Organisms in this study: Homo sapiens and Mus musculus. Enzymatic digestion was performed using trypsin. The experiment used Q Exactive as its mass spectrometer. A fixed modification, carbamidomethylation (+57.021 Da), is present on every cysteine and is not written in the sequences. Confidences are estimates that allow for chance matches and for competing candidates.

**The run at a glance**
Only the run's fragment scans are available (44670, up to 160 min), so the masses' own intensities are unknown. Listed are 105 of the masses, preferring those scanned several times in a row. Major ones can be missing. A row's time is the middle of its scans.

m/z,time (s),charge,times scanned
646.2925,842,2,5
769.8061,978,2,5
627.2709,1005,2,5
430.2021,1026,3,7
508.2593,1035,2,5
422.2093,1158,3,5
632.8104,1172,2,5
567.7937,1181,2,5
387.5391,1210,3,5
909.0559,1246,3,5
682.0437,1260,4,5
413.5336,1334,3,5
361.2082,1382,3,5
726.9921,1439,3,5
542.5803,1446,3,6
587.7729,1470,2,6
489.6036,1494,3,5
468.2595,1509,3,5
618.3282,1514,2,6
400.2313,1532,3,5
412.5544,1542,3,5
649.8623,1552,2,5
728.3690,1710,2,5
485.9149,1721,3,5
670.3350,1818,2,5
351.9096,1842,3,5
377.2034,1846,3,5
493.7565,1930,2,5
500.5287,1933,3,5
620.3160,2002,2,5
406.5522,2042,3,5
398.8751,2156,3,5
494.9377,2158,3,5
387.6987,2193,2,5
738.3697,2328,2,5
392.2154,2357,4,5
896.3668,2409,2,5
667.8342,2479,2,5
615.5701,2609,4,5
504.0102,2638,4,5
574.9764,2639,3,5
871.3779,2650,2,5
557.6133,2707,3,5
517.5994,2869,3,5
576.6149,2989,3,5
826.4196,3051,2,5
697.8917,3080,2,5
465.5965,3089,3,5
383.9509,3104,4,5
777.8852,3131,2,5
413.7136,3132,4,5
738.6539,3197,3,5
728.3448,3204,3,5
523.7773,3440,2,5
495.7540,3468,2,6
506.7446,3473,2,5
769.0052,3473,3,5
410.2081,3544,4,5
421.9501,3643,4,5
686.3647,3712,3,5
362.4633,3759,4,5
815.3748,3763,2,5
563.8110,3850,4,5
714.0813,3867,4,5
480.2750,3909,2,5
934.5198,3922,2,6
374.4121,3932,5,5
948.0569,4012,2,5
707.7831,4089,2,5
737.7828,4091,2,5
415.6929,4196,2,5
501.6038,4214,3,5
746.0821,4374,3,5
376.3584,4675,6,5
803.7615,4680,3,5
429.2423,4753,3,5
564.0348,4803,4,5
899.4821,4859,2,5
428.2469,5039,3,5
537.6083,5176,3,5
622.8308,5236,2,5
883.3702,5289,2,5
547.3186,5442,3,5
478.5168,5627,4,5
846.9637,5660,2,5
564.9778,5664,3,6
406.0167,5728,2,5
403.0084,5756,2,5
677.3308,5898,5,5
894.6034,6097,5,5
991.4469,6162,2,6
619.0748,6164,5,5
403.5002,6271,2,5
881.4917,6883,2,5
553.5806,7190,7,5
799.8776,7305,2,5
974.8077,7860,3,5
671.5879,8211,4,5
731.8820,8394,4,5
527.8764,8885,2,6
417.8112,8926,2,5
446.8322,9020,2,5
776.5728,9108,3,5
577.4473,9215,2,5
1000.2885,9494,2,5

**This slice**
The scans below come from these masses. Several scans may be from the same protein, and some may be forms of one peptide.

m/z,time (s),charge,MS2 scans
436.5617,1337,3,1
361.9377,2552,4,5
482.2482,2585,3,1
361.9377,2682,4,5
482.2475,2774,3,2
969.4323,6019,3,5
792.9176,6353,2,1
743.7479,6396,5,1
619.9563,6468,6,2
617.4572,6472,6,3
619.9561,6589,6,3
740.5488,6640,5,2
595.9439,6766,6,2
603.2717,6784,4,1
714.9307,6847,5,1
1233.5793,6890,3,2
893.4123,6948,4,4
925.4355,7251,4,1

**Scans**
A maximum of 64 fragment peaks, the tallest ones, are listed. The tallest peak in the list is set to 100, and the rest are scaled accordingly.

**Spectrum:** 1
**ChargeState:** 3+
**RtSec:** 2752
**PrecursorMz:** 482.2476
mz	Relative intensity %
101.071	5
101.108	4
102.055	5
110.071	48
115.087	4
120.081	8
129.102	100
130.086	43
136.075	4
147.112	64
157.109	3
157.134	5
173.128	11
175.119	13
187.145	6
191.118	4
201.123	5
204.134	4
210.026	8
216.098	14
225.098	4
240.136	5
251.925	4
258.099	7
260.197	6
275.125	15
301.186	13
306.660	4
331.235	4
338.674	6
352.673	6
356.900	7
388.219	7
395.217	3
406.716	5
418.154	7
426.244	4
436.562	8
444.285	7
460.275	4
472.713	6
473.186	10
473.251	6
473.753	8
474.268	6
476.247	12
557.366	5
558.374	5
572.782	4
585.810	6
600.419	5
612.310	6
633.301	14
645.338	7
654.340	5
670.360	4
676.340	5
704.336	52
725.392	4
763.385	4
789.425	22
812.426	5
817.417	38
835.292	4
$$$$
Ion assignments:
147.112,y1
204.134,y2
301.186,y3
388.219,y4
612.310,y6
306.660,y6 2+
725.392,y7
812.426,y8
406.716,y8 2+
585.810,y11 2+
654.340,y12 2+
436.562,y12 3+
275.125,b2
572.782,b10 2+
129.102,y1-H2O
130.086,y1-NH3
645.338,y12-H2O 2+
476.247,precursor-H2O 3+
101.108,Imm-K
102.055,Imm-E
110.071,Imm-H
First choice: HHTEKSLSHSPGK
Probability: 0.99

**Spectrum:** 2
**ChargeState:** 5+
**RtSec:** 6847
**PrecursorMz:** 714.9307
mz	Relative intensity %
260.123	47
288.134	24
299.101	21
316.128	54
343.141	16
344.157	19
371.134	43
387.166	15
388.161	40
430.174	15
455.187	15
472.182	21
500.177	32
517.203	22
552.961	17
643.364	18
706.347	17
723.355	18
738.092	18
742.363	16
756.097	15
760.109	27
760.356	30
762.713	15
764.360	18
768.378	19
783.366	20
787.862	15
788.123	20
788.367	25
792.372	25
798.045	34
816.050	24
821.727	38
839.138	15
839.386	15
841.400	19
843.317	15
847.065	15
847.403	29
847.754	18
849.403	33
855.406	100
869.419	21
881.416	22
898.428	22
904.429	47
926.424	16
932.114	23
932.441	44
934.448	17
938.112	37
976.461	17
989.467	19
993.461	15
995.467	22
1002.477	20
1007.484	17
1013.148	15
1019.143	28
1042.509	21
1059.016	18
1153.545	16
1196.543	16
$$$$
Ion assignments:
260.123,y3
1042.509,y10
869.419,y16 2+
1002.477,y18 2+
1059.016,y19 2+
706.347,y19 3+
768.378,y21 3+
821.727,y22 3+
855.406,y23 3+
904.429,y24 3+
938.112,y25 3+
388.161,b3
517.203,b4
371.134,b3-NH3
500.177,b4-NH3
344.157,internal AGNT
387.166,internal WEA
430.174,internal NWE
First choice: SNWEAGNTFTCSVLHEGLHNHHTEKSLSHSPG
Probability: 0.90

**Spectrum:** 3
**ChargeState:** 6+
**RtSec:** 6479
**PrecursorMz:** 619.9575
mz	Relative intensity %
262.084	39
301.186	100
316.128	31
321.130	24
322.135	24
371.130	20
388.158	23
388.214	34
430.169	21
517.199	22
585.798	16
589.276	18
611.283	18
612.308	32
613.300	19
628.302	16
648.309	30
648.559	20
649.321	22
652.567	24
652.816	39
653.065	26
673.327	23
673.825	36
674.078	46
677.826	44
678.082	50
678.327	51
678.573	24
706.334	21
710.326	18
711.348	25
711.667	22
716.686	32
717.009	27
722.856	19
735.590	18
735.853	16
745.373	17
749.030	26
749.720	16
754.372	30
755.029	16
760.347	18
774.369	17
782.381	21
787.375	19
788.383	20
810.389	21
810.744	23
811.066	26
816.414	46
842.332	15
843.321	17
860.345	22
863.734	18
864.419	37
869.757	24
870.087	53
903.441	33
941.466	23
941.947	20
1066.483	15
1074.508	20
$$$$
Ion assignments:
301.186,y3
388.214,y4
612.308,y6
585.798,y11 2+
722.856,y13 2+
941.466,y17 2+
1074.508,y19 2+
716.686,y19 3+
754.372,y20 3+
816.414,y22 3+
869.757,y23 3+
903.441,y24 3+
388.158,b3
517.199,b4
860.345,b8
371.130,b3-NH3
842.332,b8-H2O
843.321,b8-NH3
430.169,internal NWE
870.087,y23 3+ 13C
First choice: SNWEAGNTFTCSVLHEGLH(ox)NHHTEKSLSHSPGK
Probability: 0.10
Not ruled out: SNWEAGNTFTCSVLHEGLHNHHTEKSLSH(ox)SPGK [0.10]; SNWEAGNTFTCSVLHEGLHNH(ox)HTEKSLSHSPGK [0.10]; SNWEAGNTFTCSVLHEGLHNHH(ox)TEKSLSHSPGK [0.10]
Positional isomers that this scan does not fully resolve.

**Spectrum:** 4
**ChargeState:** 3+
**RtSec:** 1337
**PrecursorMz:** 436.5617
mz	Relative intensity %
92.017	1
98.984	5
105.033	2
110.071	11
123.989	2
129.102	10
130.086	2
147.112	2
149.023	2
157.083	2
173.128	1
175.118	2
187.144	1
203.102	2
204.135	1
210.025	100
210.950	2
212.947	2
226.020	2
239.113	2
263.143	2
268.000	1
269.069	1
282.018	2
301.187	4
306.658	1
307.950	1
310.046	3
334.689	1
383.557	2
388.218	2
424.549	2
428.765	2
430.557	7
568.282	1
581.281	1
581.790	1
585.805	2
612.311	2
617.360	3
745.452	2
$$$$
Compared with scan 1, this peptide measures about 137.06 Da lighter. The peaks in common include that scan's y1, y2, y3, y4, y6, y6 2+ and y11 2+.
Ion assignments:
147.112,y1
204.135,y2
301.187,y3
388.218,y4
263.143,y5 2+
612.311,y6
306.658,y6 2+
585.805,y11 2+
239.113,b2
581.281,b11 2+
129.102,y1-H2O
130.086,y1-NH3
430.557,precursor-H2O 3+
110.071,Imm-H
First choice: HTEKSLSHSPGK
Probability: 0.99

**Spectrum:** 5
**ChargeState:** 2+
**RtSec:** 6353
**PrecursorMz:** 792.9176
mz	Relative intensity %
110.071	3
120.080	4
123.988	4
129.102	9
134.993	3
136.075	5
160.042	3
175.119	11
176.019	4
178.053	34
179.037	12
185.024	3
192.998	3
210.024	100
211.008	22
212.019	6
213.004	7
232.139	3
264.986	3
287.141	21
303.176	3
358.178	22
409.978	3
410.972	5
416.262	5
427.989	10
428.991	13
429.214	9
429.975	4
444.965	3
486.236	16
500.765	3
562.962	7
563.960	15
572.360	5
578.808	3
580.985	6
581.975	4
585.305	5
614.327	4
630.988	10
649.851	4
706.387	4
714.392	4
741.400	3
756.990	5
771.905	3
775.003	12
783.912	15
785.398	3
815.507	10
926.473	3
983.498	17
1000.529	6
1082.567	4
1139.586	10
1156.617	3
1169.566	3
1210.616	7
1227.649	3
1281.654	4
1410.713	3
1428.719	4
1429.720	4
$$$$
Ion assignments:
175.119,y1
232.139,y2
303.176,y3
416.262,y4
572.360,y5
1000.529,y10
500.765,y10 2+
1156.617,y12
578.808,y12 2+
1227.649,y13
614.327,y13 2+
649.851,y14 2+
706.387,y15 2+
287.141,b2
358.178,b3
429.214,b4
486.236,b5
585.305,b6
1169.566,b12
1410.713,b15
741.400,y7-NH3
926.473,y9-NH3
983.498,y10-NH3
1082.567,y11-NH3
1139.586,y12-NH3
1210.616,y13-NH3
1281.654,y14-NH3
783.912,precursor-H2O 2+
First choice: (ac)-MLAAGVGGQGERLAGR
Probability: 0.99

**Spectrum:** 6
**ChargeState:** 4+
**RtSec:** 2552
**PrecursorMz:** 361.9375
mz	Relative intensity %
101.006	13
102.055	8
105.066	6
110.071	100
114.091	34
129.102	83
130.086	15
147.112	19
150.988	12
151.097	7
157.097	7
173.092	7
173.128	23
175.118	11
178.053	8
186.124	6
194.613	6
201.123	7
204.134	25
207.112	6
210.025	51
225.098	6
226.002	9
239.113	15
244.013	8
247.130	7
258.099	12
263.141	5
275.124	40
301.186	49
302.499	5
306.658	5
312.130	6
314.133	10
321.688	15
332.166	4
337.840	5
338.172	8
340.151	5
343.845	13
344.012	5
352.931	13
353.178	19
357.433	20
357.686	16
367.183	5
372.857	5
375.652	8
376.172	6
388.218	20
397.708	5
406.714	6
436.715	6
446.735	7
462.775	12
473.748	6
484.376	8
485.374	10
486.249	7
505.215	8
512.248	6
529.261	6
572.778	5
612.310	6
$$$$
Same neutral mass as scan 1, at another charge, but 3 min earlier. Shared peaks include scan 1's b10 2+, y1, y2, y3, y4, y6, y6 2+ and y8 2+.
Ion assignments:
147.112,y1
204.134,y2
301.186,y3
151.097,y3 2+
388.218,y4
194.613,y4 2+
263.141,y5 2+
612.310,y6
306.658,y6 2+
406.714,y8 2+
275.124,b2
376.172,b3
505.215,b4
529.261,b9 2+
353.178,b9 3+
572.778,b10 2+
129.102,y1-H2O
130.086,y1-NH3
186.124,y2-H2O
397.708,y8-H2O 2+
247.130,a2
357.433,precursor-H2O 4+
173.128,internal SL-CO
201.123,internal SL
225.098,internal SH
239.113,internal HT
312.130,internal SHS
102.055,Imm-E
110.071,Imm-H
357.686,precursor-H2O 4+ 13C
First choice: HHTEKSLSHSPGK
Probability: 0.99

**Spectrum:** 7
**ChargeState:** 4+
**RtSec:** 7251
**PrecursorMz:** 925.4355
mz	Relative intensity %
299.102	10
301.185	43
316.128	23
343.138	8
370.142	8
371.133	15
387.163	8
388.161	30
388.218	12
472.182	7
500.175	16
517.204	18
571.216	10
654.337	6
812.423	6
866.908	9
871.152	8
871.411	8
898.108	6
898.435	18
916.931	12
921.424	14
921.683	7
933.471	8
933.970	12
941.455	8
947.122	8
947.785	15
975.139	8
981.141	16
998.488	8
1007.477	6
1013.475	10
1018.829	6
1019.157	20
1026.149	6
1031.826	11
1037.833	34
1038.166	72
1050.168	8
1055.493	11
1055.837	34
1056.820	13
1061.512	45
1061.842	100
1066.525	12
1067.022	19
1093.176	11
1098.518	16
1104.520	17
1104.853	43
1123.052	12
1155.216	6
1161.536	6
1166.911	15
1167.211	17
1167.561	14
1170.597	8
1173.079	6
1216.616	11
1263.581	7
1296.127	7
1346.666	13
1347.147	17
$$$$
Against scan 2, the neutral mass is about 128.10 Da heavier. Shared peaks include that scan's b3 and b4. Moved by the same mass, divided by the ion's charge: scan 2's y3 to 388.218 (y4 here), y10 to 1170.597 (y11 here), y16 2+ to 933.471 (y17 2+ here), y18 2+ to 1066.525 (y19 2+ here), y19 2+ to 1123.052 (y20 2+ here).
Ion assignments:
301.185,y3
388.218,y4
812.423,y8
1170.597,y11
654.337,y12 2+
933.471,y17 2+
1066.525,y19 2+
1123.052,y20 2+
1296.127,y23 2+
1346.666,y24 2+
898.108,y24 3+
947.122,y25 3+
1018.829,y27 3+
1037.833,y28 3+
1061.512,y29 3+
388.161,b3
517.204,b4
1104.520,b29 3+
371.133,b3-NH3
500.175,b4-NH3
571.216,b5-NH3
387.163,internal WEA
898.435,y24 3+ 13C
933.970,y17 2+ 13C
1019.157,y27 3+ 13C
1038.166,y28 3+ 13C
1061.842,y29 3+ 13C
1067.022,y19 2+ 13C
1104.853,b29 3+ 13C
First choice: SNWEAGNTFTCSVLHEGLHNHHTEKSLSHSPGK
Probability: 0.90

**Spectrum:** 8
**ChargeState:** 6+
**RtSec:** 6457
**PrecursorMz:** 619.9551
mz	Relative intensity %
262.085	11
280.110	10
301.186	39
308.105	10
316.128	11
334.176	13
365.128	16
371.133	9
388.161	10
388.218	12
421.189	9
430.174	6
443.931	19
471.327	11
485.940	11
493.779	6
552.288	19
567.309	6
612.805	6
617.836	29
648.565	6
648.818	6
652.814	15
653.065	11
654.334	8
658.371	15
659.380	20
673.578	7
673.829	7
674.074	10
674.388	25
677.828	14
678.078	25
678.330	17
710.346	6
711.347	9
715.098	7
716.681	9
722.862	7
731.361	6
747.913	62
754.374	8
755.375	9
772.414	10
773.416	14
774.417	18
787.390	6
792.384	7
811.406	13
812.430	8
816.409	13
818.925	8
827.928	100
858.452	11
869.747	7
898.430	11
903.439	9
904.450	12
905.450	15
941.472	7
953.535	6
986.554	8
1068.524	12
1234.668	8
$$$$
Ion assignments:
301.186,y3
388.218,y4
812.430,y8
654.334,y12 2+
722.862,y13 2+
941.472,y17 2+
716.681,y19 3+
754.374,y20 3+
787.390,y21 3+
816.409,y22 3+
869.747,y23 3+
903.439,y24 3+
388.161,b3
904.450,y16-NH3 2+
371.133,b3-NH3
First choice: SNWEAGNTFTCSVLHEGLH(ox)NHHTEKSLSHSPGK
Probability: 0.20
Not ruled out: SNWEAGNTFTCSVLHEGLHNH(ox)HTEKSLSHSPGK [0.10]; SNWEAGNTFTCSVLH(ox)EGLHNHHTEKSLSHSPGK [0.05]
Positional isomers that this scan does not fully resolve.

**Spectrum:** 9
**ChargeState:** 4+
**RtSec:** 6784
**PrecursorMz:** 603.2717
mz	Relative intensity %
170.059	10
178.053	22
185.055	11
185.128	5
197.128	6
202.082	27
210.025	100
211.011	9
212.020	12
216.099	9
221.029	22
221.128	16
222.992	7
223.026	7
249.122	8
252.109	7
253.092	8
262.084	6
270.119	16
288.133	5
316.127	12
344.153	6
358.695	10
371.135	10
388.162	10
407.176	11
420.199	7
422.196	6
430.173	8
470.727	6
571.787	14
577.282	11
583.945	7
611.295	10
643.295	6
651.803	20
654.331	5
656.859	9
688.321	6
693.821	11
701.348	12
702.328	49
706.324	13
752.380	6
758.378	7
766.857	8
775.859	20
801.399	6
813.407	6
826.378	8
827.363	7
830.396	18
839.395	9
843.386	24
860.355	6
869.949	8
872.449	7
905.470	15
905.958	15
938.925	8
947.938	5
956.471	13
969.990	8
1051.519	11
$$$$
Against scan 7, this peptide measures about 1288.66 Da lighter. Shared peaks include that scan's b3. Shifted by that mass, divided by the ion's charge: that scan's y19 2+ to 422.196 (y7 2+ here), y23 2+ to 651.803 (y11 2+ here), y24 2+ to 702.328 (y12 2+ here).
Ion assignments:
270.119,y2
407.176,y3
577.282,y5
706.324,y6
843.386,y7
422.196,y7 2+
956.471,y8
571.787,y10 2+
651.803,y11 2+
702.328,y12 2+
775.859,y13 2+
826.378,y14 2+
202.082,b2
388.162,b3
860.355,b8
252.109,y2-H2O
253.092,y2-NH3
688.321,y6-H2O
643.295,y11-NH3 2+
693.821,y12-NH3 2+
766.857,y13-H2O 2+
938.925,y17-NH3 2+
185.055,b2-NH3
371.135,b3-NH3
216.099,internal NT
221.128,internal TF-CO
249.122,internal TF
262.084,internal TC
288.133,internal WE-CO
316.127,internal WE
344.153,internal AGNT
430.173,internal NWE
First choice: SNWEAGNTFTCSVLHEGLHNH
Probability: 0.99

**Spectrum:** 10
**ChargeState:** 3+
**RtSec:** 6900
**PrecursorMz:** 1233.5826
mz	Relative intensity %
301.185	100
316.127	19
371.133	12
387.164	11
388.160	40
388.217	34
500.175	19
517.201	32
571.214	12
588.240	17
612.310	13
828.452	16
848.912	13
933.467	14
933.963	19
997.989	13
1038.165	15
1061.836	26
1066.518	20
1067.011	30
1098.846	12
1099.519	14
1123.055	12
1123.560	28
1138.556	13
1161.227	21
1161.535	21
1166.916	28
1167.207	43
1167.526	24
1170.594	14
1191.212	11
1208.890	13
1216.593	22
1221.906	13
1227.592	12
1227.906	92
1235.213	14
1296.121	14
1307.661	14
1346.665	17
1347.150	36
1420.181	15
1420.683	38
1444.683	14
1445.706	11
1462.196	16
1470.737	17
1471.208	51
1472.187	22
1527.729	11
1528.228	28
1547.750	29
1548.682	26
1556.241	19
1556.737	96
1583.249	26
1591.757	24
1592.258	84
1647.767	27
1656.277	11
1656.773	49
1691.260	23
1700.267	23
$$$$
Same neutral mass as scan 7, at another charge, but 6 min earlier. Recurring here: scan 7's b4, y3, y4, y11, y17 2+, y19 2+, y20 2+ and y23 2+.
Ion assignments:
301.185,y3
388.217,y4
612.310,y6
1170.594,y11
1307.661,y12
933.467,y17 2+
997.989,y18 2+
1066.518,y19 2+
1123.055,y20 2+
1296.121,y23 2+
1420.181,y25 2+
1527.729,y27 2+
1556.241,y28 2+
1591.757,y29 2+
388.160,b3
517.201,b4
588.240,b5
1462.196,y26-NH3 2+
1583.249,y29-NH3 2+
371.133,b3-NH3
500.175,b4-NH3
571.214,b5-NH3
1691.260,b30-NH3 2+
1227.906,precursor-NH3 3+
316.127,internal WE
387.164,internal WEA
933.963,y17 2+ 13C
1067.011,y19 2+ 13C
1123.560,y20 2+ 13C
1420.683,y25 2+ 13C
1528.228,y27 2+ 13C
1592.258,y29 2+ 13C
First choice: SNWEAGNTFTCSVLHEGLHNHHTEKSLSHSPGK
Probability: 0.99

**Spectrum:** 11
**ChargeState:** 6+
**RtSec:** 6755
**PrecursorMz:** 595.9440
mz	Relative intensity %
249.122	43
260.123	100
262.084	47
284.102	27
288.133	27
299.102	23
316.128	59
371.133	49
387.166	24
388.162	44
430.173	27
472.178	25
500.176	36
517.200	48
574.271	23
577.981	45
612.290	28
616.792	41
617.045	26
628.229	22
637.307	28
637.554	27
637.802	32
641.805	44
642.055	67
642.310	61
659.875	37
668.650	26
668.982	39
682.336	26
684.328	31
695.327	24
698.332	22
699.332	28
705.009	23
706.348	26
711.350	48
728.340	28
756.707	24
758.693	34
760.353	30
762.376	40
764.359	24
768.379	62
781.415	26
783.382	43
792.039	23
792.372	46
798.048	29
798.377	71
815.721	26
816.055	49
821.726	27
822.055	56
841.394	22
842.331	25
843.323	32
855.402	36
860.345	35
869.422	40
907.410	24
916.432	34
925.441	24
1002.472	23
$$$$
The same neutral mass as scan 2, at another charge, but 2 min earlier. Shared peaks include that scan's b4, y3, y16 2+, y18 2+, y19 3+, y21 3+, y22 3+ and y23 3+.
Ion assignments:
260.123,y3
684.328,y7
869.422,y16 2+
1002.472,y18 2+
668.650,y18 3+
706.348,y19 3+
768.379,y21 3+
821.726,y22 3+
855.402,y23 3+
388.162,b3
517.200,b4
860.345,b8
925.441,y17-NH3 2+
371.133,b3-NH3
500.176,b4-NH3
628.229,b6-NH3
842.331,b8-H2O
843.323,b8-NH3
387.166,internal WEA
430.173,internal NWE
668.982,y18 3+ 13C
822.055,y22 3+ 13C
First choice: SNWEAGNTFTCSVLHEGLHNHHTEKSLSHSPG
Probability: 0.90

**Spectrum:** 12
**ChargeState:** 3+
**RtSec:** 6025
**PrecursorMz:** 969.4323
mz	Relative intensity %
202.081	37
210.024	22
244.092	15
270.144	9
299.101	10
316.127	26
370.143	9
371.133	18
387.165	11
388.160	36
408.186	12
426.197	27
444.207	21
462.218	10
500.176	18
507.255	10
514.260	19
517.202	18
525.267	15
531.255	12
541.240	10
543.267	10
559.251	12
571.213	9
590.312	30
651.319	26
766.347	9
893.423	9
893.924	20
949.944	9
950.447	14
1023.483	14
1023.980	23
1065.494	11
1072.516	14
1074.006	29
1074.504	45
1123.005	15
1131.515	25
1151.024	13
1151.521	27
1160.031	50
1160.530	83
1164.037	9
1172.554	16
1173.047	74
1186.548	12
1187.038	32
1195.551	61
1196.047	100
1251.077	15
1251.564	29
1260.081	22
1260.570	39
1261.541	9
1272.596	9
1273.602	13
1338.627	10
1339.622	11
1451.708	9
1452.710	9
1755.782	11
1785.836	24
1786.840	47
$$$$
Against scan 10, this peptide measures about 792.45 Da lighter. The peaks in common include scan 10's b3 and b4. Moved by the same mass, divided by the ion's charge: that scan's y27 2+ to 1131.515 (y19 2+ here), y28 2+ to 1160.031 (y20 2+ here), y29 2+ to 1195.551 (y21 2+ here).
Ion assignments:
514.260,y4
651.319,y5
1072.516,y9
1338.627,y11
1451.708,y12
949.944,y16 2+
1023.483,y17 2+
1074.006,y18 2+
1131.515,y19 2+
1160.031,y20 2+
1195.551,y21 2+
202.081,b2
388.160,b3
517.202,b4
1065.494,y18-NH3 2+
1123.005,y19-NH3 2+
1151.024,y20-H2O 2+
1151.521,y20-NH3 2+
1186.548,y21-H2O 2+
1187.038,y21-NH3 2+
1251.564,y22-NH3 2+
371.133,b3-NH3
500.176,b4-NH3
571.213,b5-NH3
244.092,internal AGN(deam)
316.127,internal WE
387.165,internal WEA
950.447,y16 2+ 13C
1023.980,y17 2+ 13C
1074.504,y18 2+ 13C
1160.530,y20 2+ 13C
1196.047,y21 2+ 13C
1339.622,y11 13C
1452.710,y12 13C
First choice: SNWEAGN(deam)TFTCSVLHEGLHNHHTEK
Probability: 0.95

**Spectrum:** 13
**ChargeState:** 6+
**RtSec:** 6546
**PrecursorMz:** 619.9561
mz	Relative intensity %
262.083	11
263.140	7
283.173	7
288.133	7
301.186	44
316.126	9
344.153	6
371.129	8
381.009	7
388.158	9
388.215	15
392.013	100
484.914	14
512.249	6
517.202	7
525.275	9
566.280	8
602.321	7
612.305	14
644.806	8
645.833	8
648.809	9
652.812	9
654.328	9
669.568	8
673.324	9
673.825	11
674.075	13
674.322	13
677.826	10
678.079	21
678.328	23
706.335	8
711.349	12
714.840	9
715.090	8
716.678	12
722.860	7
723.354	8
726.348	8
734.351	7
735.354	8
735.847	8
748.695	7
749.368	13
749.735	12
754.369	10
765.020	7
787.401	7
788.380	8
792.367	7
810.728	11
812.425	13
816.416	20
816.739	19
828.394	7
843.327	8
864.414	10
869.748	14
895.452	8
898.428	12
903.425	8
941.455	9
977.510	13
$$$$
Ion assignments:
301.186,y3
388.215,y4
525.275,y5
263.140,y5 2+
612.305,y6
812.425,y8
654.328,y12 2+
722.860,y13 2+
941.455,y17 2+
716.678,y19 3+
754.369,y20 3+
787.401,y21 3+
816.416,y22 3+
869.748,y23 3+
903.425,y24 3+
388.158,b3
517.202,b4
283.173,y3-H2O
371.129,b3-NH3
843.327,b8-NH3
344.153,internal AGNT
First choice: SNWEAGNTFTCSVLHEGLH(ox)NHHTEKSLSHSPGK
Probability: 0.35
Not ruled out: SNWEAGNTFTCSVLHEGLHNH(ox)HTEKSLSHSPGK [0.15]; SNWEAGNTFTCSVLH(ox)EGLHNHHTEKSLSHSPGK [0.15]; SNWEAGNTFTCSVLHEGLHNHH(ox)TEKSLSHSPGK [0.05]
Positional isomers that this scan does not fully resolve.

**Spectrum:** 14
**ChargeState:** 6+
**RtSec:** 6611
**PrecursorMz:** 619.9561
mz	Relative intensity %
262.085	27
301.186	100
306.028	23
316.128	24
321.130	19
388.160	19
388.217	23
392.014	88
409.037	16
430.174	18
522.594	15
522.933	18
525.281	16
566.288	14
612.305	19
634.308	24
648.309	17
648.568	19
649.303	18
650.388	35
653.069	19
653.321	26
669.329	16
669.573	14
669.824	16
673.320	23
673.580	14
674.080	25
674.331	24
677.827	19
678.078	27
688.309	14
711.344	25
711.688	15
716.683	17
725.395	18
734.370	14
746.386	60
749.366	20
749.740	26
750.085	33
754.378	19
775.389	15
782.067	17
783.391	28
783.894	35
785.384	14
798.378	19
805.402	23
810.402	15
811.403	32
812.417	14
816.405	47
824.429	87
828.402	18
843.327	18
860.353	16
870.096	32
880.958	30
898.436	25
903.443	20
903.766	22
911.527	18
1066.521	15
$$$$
Ion assignments:
301.186,y3
388.217,y4
525.281,y5
612.305,y6
725.395,y7
812.417,y8
716.683,y19 3+
754.378,y20 3+
816.405,y22 3+
903.443,y24 3+
388.160,b3
860.353,b8
843.327,b8-NH3
430.174,internal NWE
First choice: SNWEAGNTFTCSVLHEGLHNH(ox)HTEKSLSHSPGK
Probability: 0.10
Not ruled out: SNWEAGNTFTCSVLH(ox)EGLHNHHTEKSLSHSPGK [0.10]; SNWEAGNTFTCSVLHEGLH(ox)NHHTEKSLSHSPGK [0.10]; SNWEAGNTFTCSVLHEGLHNHH(ox)TEKSLSHSPGK [0.10]
Positional isomers that this scan does not fully resolve.

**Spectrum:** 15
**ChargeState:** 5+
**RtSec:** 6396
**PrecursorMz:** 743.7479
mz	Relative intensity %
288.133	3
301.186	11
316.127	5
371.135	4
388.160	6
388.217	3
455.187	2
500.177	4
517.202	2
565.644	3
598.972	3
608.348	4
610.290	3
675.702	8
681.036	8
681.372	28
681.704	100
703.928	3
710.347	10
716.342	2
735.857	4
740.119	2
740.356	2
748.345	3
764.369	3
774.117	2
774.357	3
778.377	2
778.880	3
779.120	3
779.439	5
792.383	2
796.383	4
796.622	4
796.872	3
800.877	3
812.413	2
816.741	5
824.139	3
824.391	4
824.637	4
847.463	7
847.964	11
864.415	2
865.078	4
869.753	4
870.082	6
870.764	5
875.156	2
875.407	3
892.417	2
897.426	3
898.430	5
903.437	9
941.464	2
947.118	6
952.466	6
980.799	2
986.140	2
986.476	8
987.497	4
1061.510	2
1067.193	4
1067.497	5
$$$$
Ion assignments:
301.186,y3
388.217,y4
812.413,y8
941.464,y17 2+
869.753,y23 3+
903.437,y24 3+
952.466,y25 3+
986.140,y26 3+
388.160,b3
517.202,b4
778.880,y14-H2O 2+
371.135,b3-NH3
500.177,b4-NH3
870.082,y23 3+ 13C
First choice: SNWEAGNTFTCSVLHEGLHNH(ox)HTEKSLSHSPGK
Probability: 0.10
Not ruled out: SNWEAGNTFTCSVLHEGLHNHH(ox)TEKSLSHSPGK [0.10]; SNWEAGNTFTCSVLHEGLH(ox)NHHTEKSLSHSPGK [0.10]; SNWEAGNTFTCSVLHEGLHNHHTEKSLSH(ox)SPGK [0.05]
Positional isomers that this scan does not fully resolve.

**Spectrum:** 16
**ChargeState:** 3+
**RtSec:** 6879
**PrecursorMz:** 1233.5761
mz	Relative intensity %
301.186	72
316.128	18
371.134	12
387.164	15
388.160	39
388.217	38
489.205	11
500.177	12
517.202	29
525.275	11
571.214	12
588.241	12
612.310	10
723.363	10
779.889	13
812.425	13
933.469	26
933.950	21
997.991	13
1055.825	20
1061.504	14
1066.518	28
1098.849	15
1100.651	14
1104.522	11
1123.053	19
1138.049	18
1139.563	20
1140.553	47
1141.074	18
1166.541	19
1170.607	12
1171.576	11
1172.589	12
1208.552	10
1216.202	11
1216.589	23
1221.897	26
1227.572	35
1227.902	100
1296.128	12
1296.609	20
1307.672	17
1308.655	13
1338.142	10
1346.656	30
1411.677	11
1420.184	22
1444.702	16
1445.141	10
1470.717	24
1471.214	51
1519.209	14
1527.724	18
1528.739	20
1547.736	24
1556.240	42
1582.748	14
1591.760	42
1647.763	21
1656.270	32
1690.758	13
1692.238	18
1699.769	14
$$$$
The same neutral mass as scan 7, at another charge, but 6 min earlier. Recurring here: scan 7's y4, y8, y11, y17 2+, y19 2+, y20 2+, y23 2+ and y24 2+.
Ion assignments:
301.186,y3
388.217,y4
525.275,y5
612.310,y6
812.425,y8
1170.607,y11
1307.672,y12
779.889,y14 2+
933.469,y17 2+
997.991,y18 2+
1066.518,y19 2+
1123.053,y20 2+
1172.589,y21 2+
1296.128,y23 2+
1346.656,y24 2+
1420.184,y25 2+
1470.717,y26 2+
1527.724,y27 2+
1556.240,y28 2+
1591.760,y29 2+
1104.522,y30 3+
1166.541,y31 3+
388.160,b3
517.202,b4
588.241,b5
1699.769,b30 2+
1338.142,y24-NH3 2+
1411.677,y25-NH3 2+
1519.209,y27-NH3 2+
1547.736,y28-NH3 2+
1582.748,y29-H2O 2+
371.134,b3-NH3
500.177,b4-NH3
571.214,b5-NH3
1690.758,b30-H2O 2+
489.205,a4
1227.572,precursor-H2O 3+
1227.902,precursor-NH3 3+
316.128,internal WE
387.164,internal WEA
1471.214,y26 2+ 13C
First choice: SNWEAGNTFTCSVLHEGLHNHHTEKSLSHSPGK
Probability: 0.99

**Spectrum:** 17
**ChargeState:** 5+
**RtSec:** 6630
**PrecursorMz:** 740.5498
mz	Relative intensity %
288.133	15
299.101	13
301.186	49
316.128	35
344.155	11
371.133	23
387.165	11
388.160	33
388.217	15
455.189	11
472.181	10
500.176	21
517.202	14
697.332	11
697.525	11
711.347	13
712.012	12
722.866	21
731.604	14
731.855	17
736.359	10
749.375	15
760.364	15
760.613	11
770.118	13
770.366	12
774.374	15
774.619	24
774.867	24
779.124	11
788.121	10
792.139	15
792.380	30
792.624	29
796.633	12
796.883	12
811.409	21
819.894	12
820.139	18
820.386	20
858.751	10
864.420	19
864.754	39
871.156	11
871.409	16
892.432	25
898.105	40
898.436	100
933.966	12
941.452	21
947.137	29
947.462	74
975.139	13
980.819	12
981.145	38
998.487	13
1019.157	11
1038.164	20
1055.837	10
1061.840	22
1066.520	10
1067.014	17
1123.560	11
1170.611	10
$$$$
Same neutral mass as scan 7, at another charge, but 10 min earlier. The peaks in common include that scan's b3, b4, y3, y4, y11, y19 2+ and y24 3+.
Ion assignments:
301.186,y3
388.217,y4
1170.611,y11
722.866,y13 2+
1066.520,y19 2+
711.347,y19 3+
864.420,y23 3+
898.105,y24 3+
388.160,b3
517.202,b4
371.133,b3-NH3
500.176,b4-NH3
344.155,internal AGNT
387.165,internal WEA
864.754,y23 3+ 13C
898.436,y24 3+ 13C
1067.014,y19 2+ 13C
First choice: SNWEAGNTFTCSVLHEGLHNHHTEKSLSHSPGK
Probability: 0.90

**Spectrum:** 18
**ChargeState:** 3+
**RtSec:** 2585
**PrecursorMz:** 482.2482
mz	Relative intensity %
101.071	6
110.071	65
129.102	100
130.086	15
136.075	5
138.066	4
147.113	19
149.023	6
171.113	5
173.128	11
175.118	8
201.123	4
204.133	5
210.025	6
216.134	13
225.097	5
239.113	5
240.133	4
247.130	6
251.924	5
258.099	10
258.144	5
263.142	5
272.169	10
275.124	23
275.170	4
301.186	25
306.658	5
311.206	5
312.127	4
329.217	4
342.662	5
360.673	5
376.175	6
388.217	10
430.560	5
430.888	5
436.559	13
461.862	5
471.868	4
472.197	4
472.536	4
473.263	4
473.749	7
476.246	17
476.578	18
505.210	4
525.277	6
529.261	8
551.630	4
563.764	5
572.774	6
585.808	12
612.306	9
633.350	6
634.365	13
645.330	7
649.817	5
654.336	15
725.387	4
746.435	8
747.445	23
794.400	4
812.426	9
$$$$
The same precursor as scan 1, but 3 min earlier. The peaks in common include that scan's y4, y6, y6 2+, y7, y8, y11 2+, y12 2+ and y12 3+.
Ion assignments:
147.113,y1
204.133,y2
301.186,y3
388.217,y4
525.277,y5
263.142,y5 2+
612.306,y6
306.658,y6 2+
725.387,y7
812.426,y8
585.808,y11 2+
654.336,y12 2+
436.559,y12 3+
275.124,b2
138.066,b2 2+
376.175,b3
505.210,b4
360.673,b6 2+
529.261,b9 2+
572.774,b10 2+
649.817,b12 2+
129.102,y1-H2O
130.086,y1-NH3
645.330,y12-H2O 2+
563.764,b10-H2O 2+
247.130,a2
476.246,precursor-H2O 3+
476.578,precursor-NH3 3+
173.128,internal SL-CO
201.123,internal SL
216.134,internal KS
225.097,internal SH
239.113,internal HT
240.133,internal EK-H2O
258.144,internal EK
311.206,internal KSL-H2O
312.127,internal SHS
329.217,internal KSL
110.071,Imm-H
First choice: HHTEKSLSHSPGK
Probability: 0.99

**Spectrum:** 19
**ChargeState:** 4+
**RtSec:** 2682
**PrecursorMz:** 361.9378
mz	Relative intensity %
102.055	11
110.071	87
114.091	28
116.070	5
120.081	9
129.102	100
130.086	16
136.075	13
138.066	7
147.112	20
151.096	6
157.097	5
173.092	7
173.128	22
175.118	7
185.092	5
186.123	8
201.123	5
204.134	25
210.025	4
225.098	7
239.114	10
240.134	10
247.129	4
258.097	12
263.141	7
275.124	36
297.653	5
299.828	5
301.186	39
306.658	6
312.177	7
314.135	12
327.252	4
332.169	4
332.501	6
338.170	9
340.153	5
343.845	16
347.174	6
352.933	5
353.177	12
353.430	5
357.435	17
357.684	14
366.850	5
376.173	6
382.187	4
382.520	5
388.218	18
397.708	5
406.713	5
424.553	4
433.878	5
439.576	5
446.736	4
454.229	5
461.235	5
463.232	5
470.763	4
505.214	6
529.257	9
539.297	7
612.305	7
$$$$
The same neutral mass as scan 18, in a different charge state, but 2 min later. Recurring here: scan 18's b9 2+, y1, y2, y3, y4, y5 2+, y6 and y6 2+.
Ion assignments:
147.112,y1
204.134,y2
301.186,y3
151.096,y3 2+
388.218,y4
263.141,y5 2+
612.305,y6
306.658,y6 2+
406.713,y8 2+
470.763,y9 2+
275.124,b2
138.066,b2 2+
376.173,b3
505.214,b4
529.257,b9 2+
353.177,b9 3+
382.187,b10 3+
129.102,y1-H2O
130.086,y1-NH3
186.123,y2-H2O
297.653,y6-H2O 2+
397.708,y8-H2O 2+
247.129,a2
357.435,precursor-H2O 4+
357.684,precursor-NH3 4+
157.097,internal SP-CO
173.128,internal SL-CO
185.092,internal SP
201.123,internal SL
225.098,internal SH
239.114,internal HT
102.055,Imm-E
110.071,Imm-H
382.520,b10 3+ 13C
First choice: HHTEKSLSHSPGK
Probability: 0.99

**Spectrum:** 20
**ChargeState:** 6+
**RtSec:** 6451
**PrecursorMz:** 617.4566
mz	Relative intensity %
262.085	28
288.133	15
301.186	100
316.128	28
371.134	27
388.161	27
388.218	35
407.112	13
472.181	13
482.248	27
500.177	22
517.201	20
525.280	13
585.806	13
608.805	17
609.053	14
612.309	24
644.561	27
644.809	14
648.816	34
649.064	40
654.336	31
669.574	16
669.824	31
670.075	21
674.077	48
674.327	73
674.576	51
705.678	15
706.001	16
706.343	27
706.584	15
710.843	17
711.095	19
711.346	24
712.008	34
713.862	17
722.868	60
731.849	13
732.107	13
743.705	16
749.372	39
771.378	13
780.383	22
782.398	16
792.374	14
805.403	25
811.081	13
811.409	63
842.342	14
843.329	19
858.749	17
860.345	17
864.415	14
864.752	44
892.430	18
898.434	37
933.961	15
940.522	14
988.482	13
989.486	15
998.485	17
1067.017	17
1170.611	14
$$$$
Against scan 10, the neutral mass is about 0.97 Da heavier. Recurring here: scan 10's b3, b4, y3, y4, y6 and y11. Shifted by that mass, divided by the ion's charge: that scan's y17 2+ to 933.961, y18 2+ to 998.485, y19 2+ to 1067.017.
Ion assignments:
301.186,y3
388.218,y4
525.280,y5
612.309,y6
940.522,y9
1170.611,y11
585.806,y11 2+
654.336,y12 2+
722.868,y13 2+
482.248,y13 3+
780.383,y14 2+
933.961,y17 2+
998.485,y18 2+
1067.017,y19 2+
749.372,y20 3+
782.398,y21 3+
811.409,y22 3+
864.752,y23 3+
898.434,y24 3+
388.161,b3
517.201,b4
860.345,b8
713.862,y13-H2O 2+
771.378,y14-H2O 2+
989.486,y18-H2O 2+
371.134,b3-NH3
500.177,b4-NH3
842.342,b8-H2O
843.329,b8-NH3
262.085,internal TC
288.133,internal WE-CO
316.128,internal WE
First choice: SNWEAGNTFTCSVLHEGLHN(deam)HHTEKSLSHSPGK
Probability: 0.95

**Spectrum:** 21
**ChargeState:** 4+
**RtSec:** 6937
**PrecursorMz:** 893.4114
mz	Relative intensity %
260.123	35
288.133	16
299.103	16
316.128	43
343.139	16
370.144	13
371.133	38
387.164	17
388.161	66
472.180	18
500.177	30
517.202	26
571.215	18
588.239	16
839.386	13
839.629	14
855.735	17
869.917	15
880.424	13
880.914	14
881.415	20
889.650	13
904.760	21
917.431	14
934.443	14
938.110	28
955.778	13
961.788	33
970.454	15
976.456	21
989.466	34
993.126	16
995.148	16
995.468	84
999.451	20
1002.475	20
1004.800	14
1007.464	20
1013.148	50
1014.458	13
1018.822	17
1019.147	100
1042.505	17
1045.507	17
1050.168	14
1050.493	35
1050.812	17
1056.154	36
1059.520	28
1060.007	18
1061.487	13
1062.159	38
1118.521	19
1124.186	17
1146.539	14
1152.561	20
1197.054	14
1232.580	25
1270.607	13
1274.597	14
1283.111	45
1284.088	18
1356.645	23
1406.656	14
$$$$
Same neutral mass as scan 2, in a different charge state. Recurring here: scan 2's b3, b4, y3, y10, y18 2+ and y25 3+.
Ion assignments:
260.123,y3
1042.505,y10
1002.475,y18 2+
1406.656,y25 2+
938.110,y25 3+
1018.822,y28 3+
388.161,b3
517.202,b4
588.239,b5
1050.493,y19-NH3 2+
370.144,b3-H2O
371.133,b3-NH3
500.177,b4-NH3
571.215,b5-NH3
387.164,internal WEA
First choice: SNWEAGNTFTCSVLHEGLHNHHTEKSLSHSPG
Probability: 0.60

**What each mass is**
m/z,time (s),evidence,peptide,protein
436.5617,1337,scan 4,HTEKSLSHSPGK,Ighg1
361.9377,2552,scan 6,HHTEKSLSHSPGK,Ighg1
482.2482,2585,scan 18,HHTEKSLSHSPGK,Ighg1
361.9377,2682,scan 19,HHTEKSLSHSPGK,Ighg1
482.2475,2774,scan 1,HHTEKSLSHSPGK,Ighg1
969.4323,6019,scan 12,SNWEAGN(deam)TFTCSVLHEGLHNHHTEK,Ighg1
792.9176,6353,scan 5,(ac)-MLAAGVGGQGERLAGR,SAP18
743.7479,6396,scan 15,SNWEAGNTFTCSVLHEGLHNH(ox)HTEKSLSHSPGK (only a guess),"Ighg1, if the peptide is right"
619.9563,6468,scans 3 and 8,SNWEAGNTFTCSVLHEGLH(ox)NHHTEKSLSHSPGK (only a guess),"Ighg1, if the peptide is right"
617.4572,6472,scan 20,SNWEAGNTFTCSVLHEGLHN(deam)HHTEKSLSHSPGK,Ighg1
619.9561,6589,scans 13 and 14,SNWEAGNTFTCSVLHEGLH(ox)NHHTEKSLSHSPGK (only a guess),"Ighg1, if the peptide is right"
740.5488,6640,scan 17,SNWEAGNTFTCSVLHEGLHNHHTEKSLSHSPGK,Ighg1
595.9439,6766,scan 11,SNWEAGNTFTCSVLHEGLHNHHTEKSLSHSPG,Ighg1
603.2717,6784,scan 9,SNWEAGNTFTCSVLHEGLHNH,Ighg1
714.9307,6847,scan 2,SNWEAGNTFTCSVLHEGLHNHHTEKSLSHSPG,Ighg1
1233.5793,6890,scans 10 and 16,SNWEAGNTFTCSVLHEGLHNHHTEKSLSHSPGK,Ighg1
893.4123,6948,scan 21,SNWEAGNTFTCSVLHEGLHNHHTEKSLSHSPG (uncertain),"Ighg1, if the peptide is right"
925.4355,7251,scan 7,SNWEAGNTFTCSVLHEGLHNHHTEKSLSHSPGK,Ighg1

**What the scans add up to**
- Scans 1, 2, 4, 6, 7, 9, 10, 11, 12, 16, 17, 18, 19 and 20: 6 peptides of Ig gamma-1 chain C region secreted form (Ighg1, P01868, Mus musculus). These scans cover residues 292-324 of its 324 residues. Scans 3, 8, 13, 14, 15 and 21 may belong here too.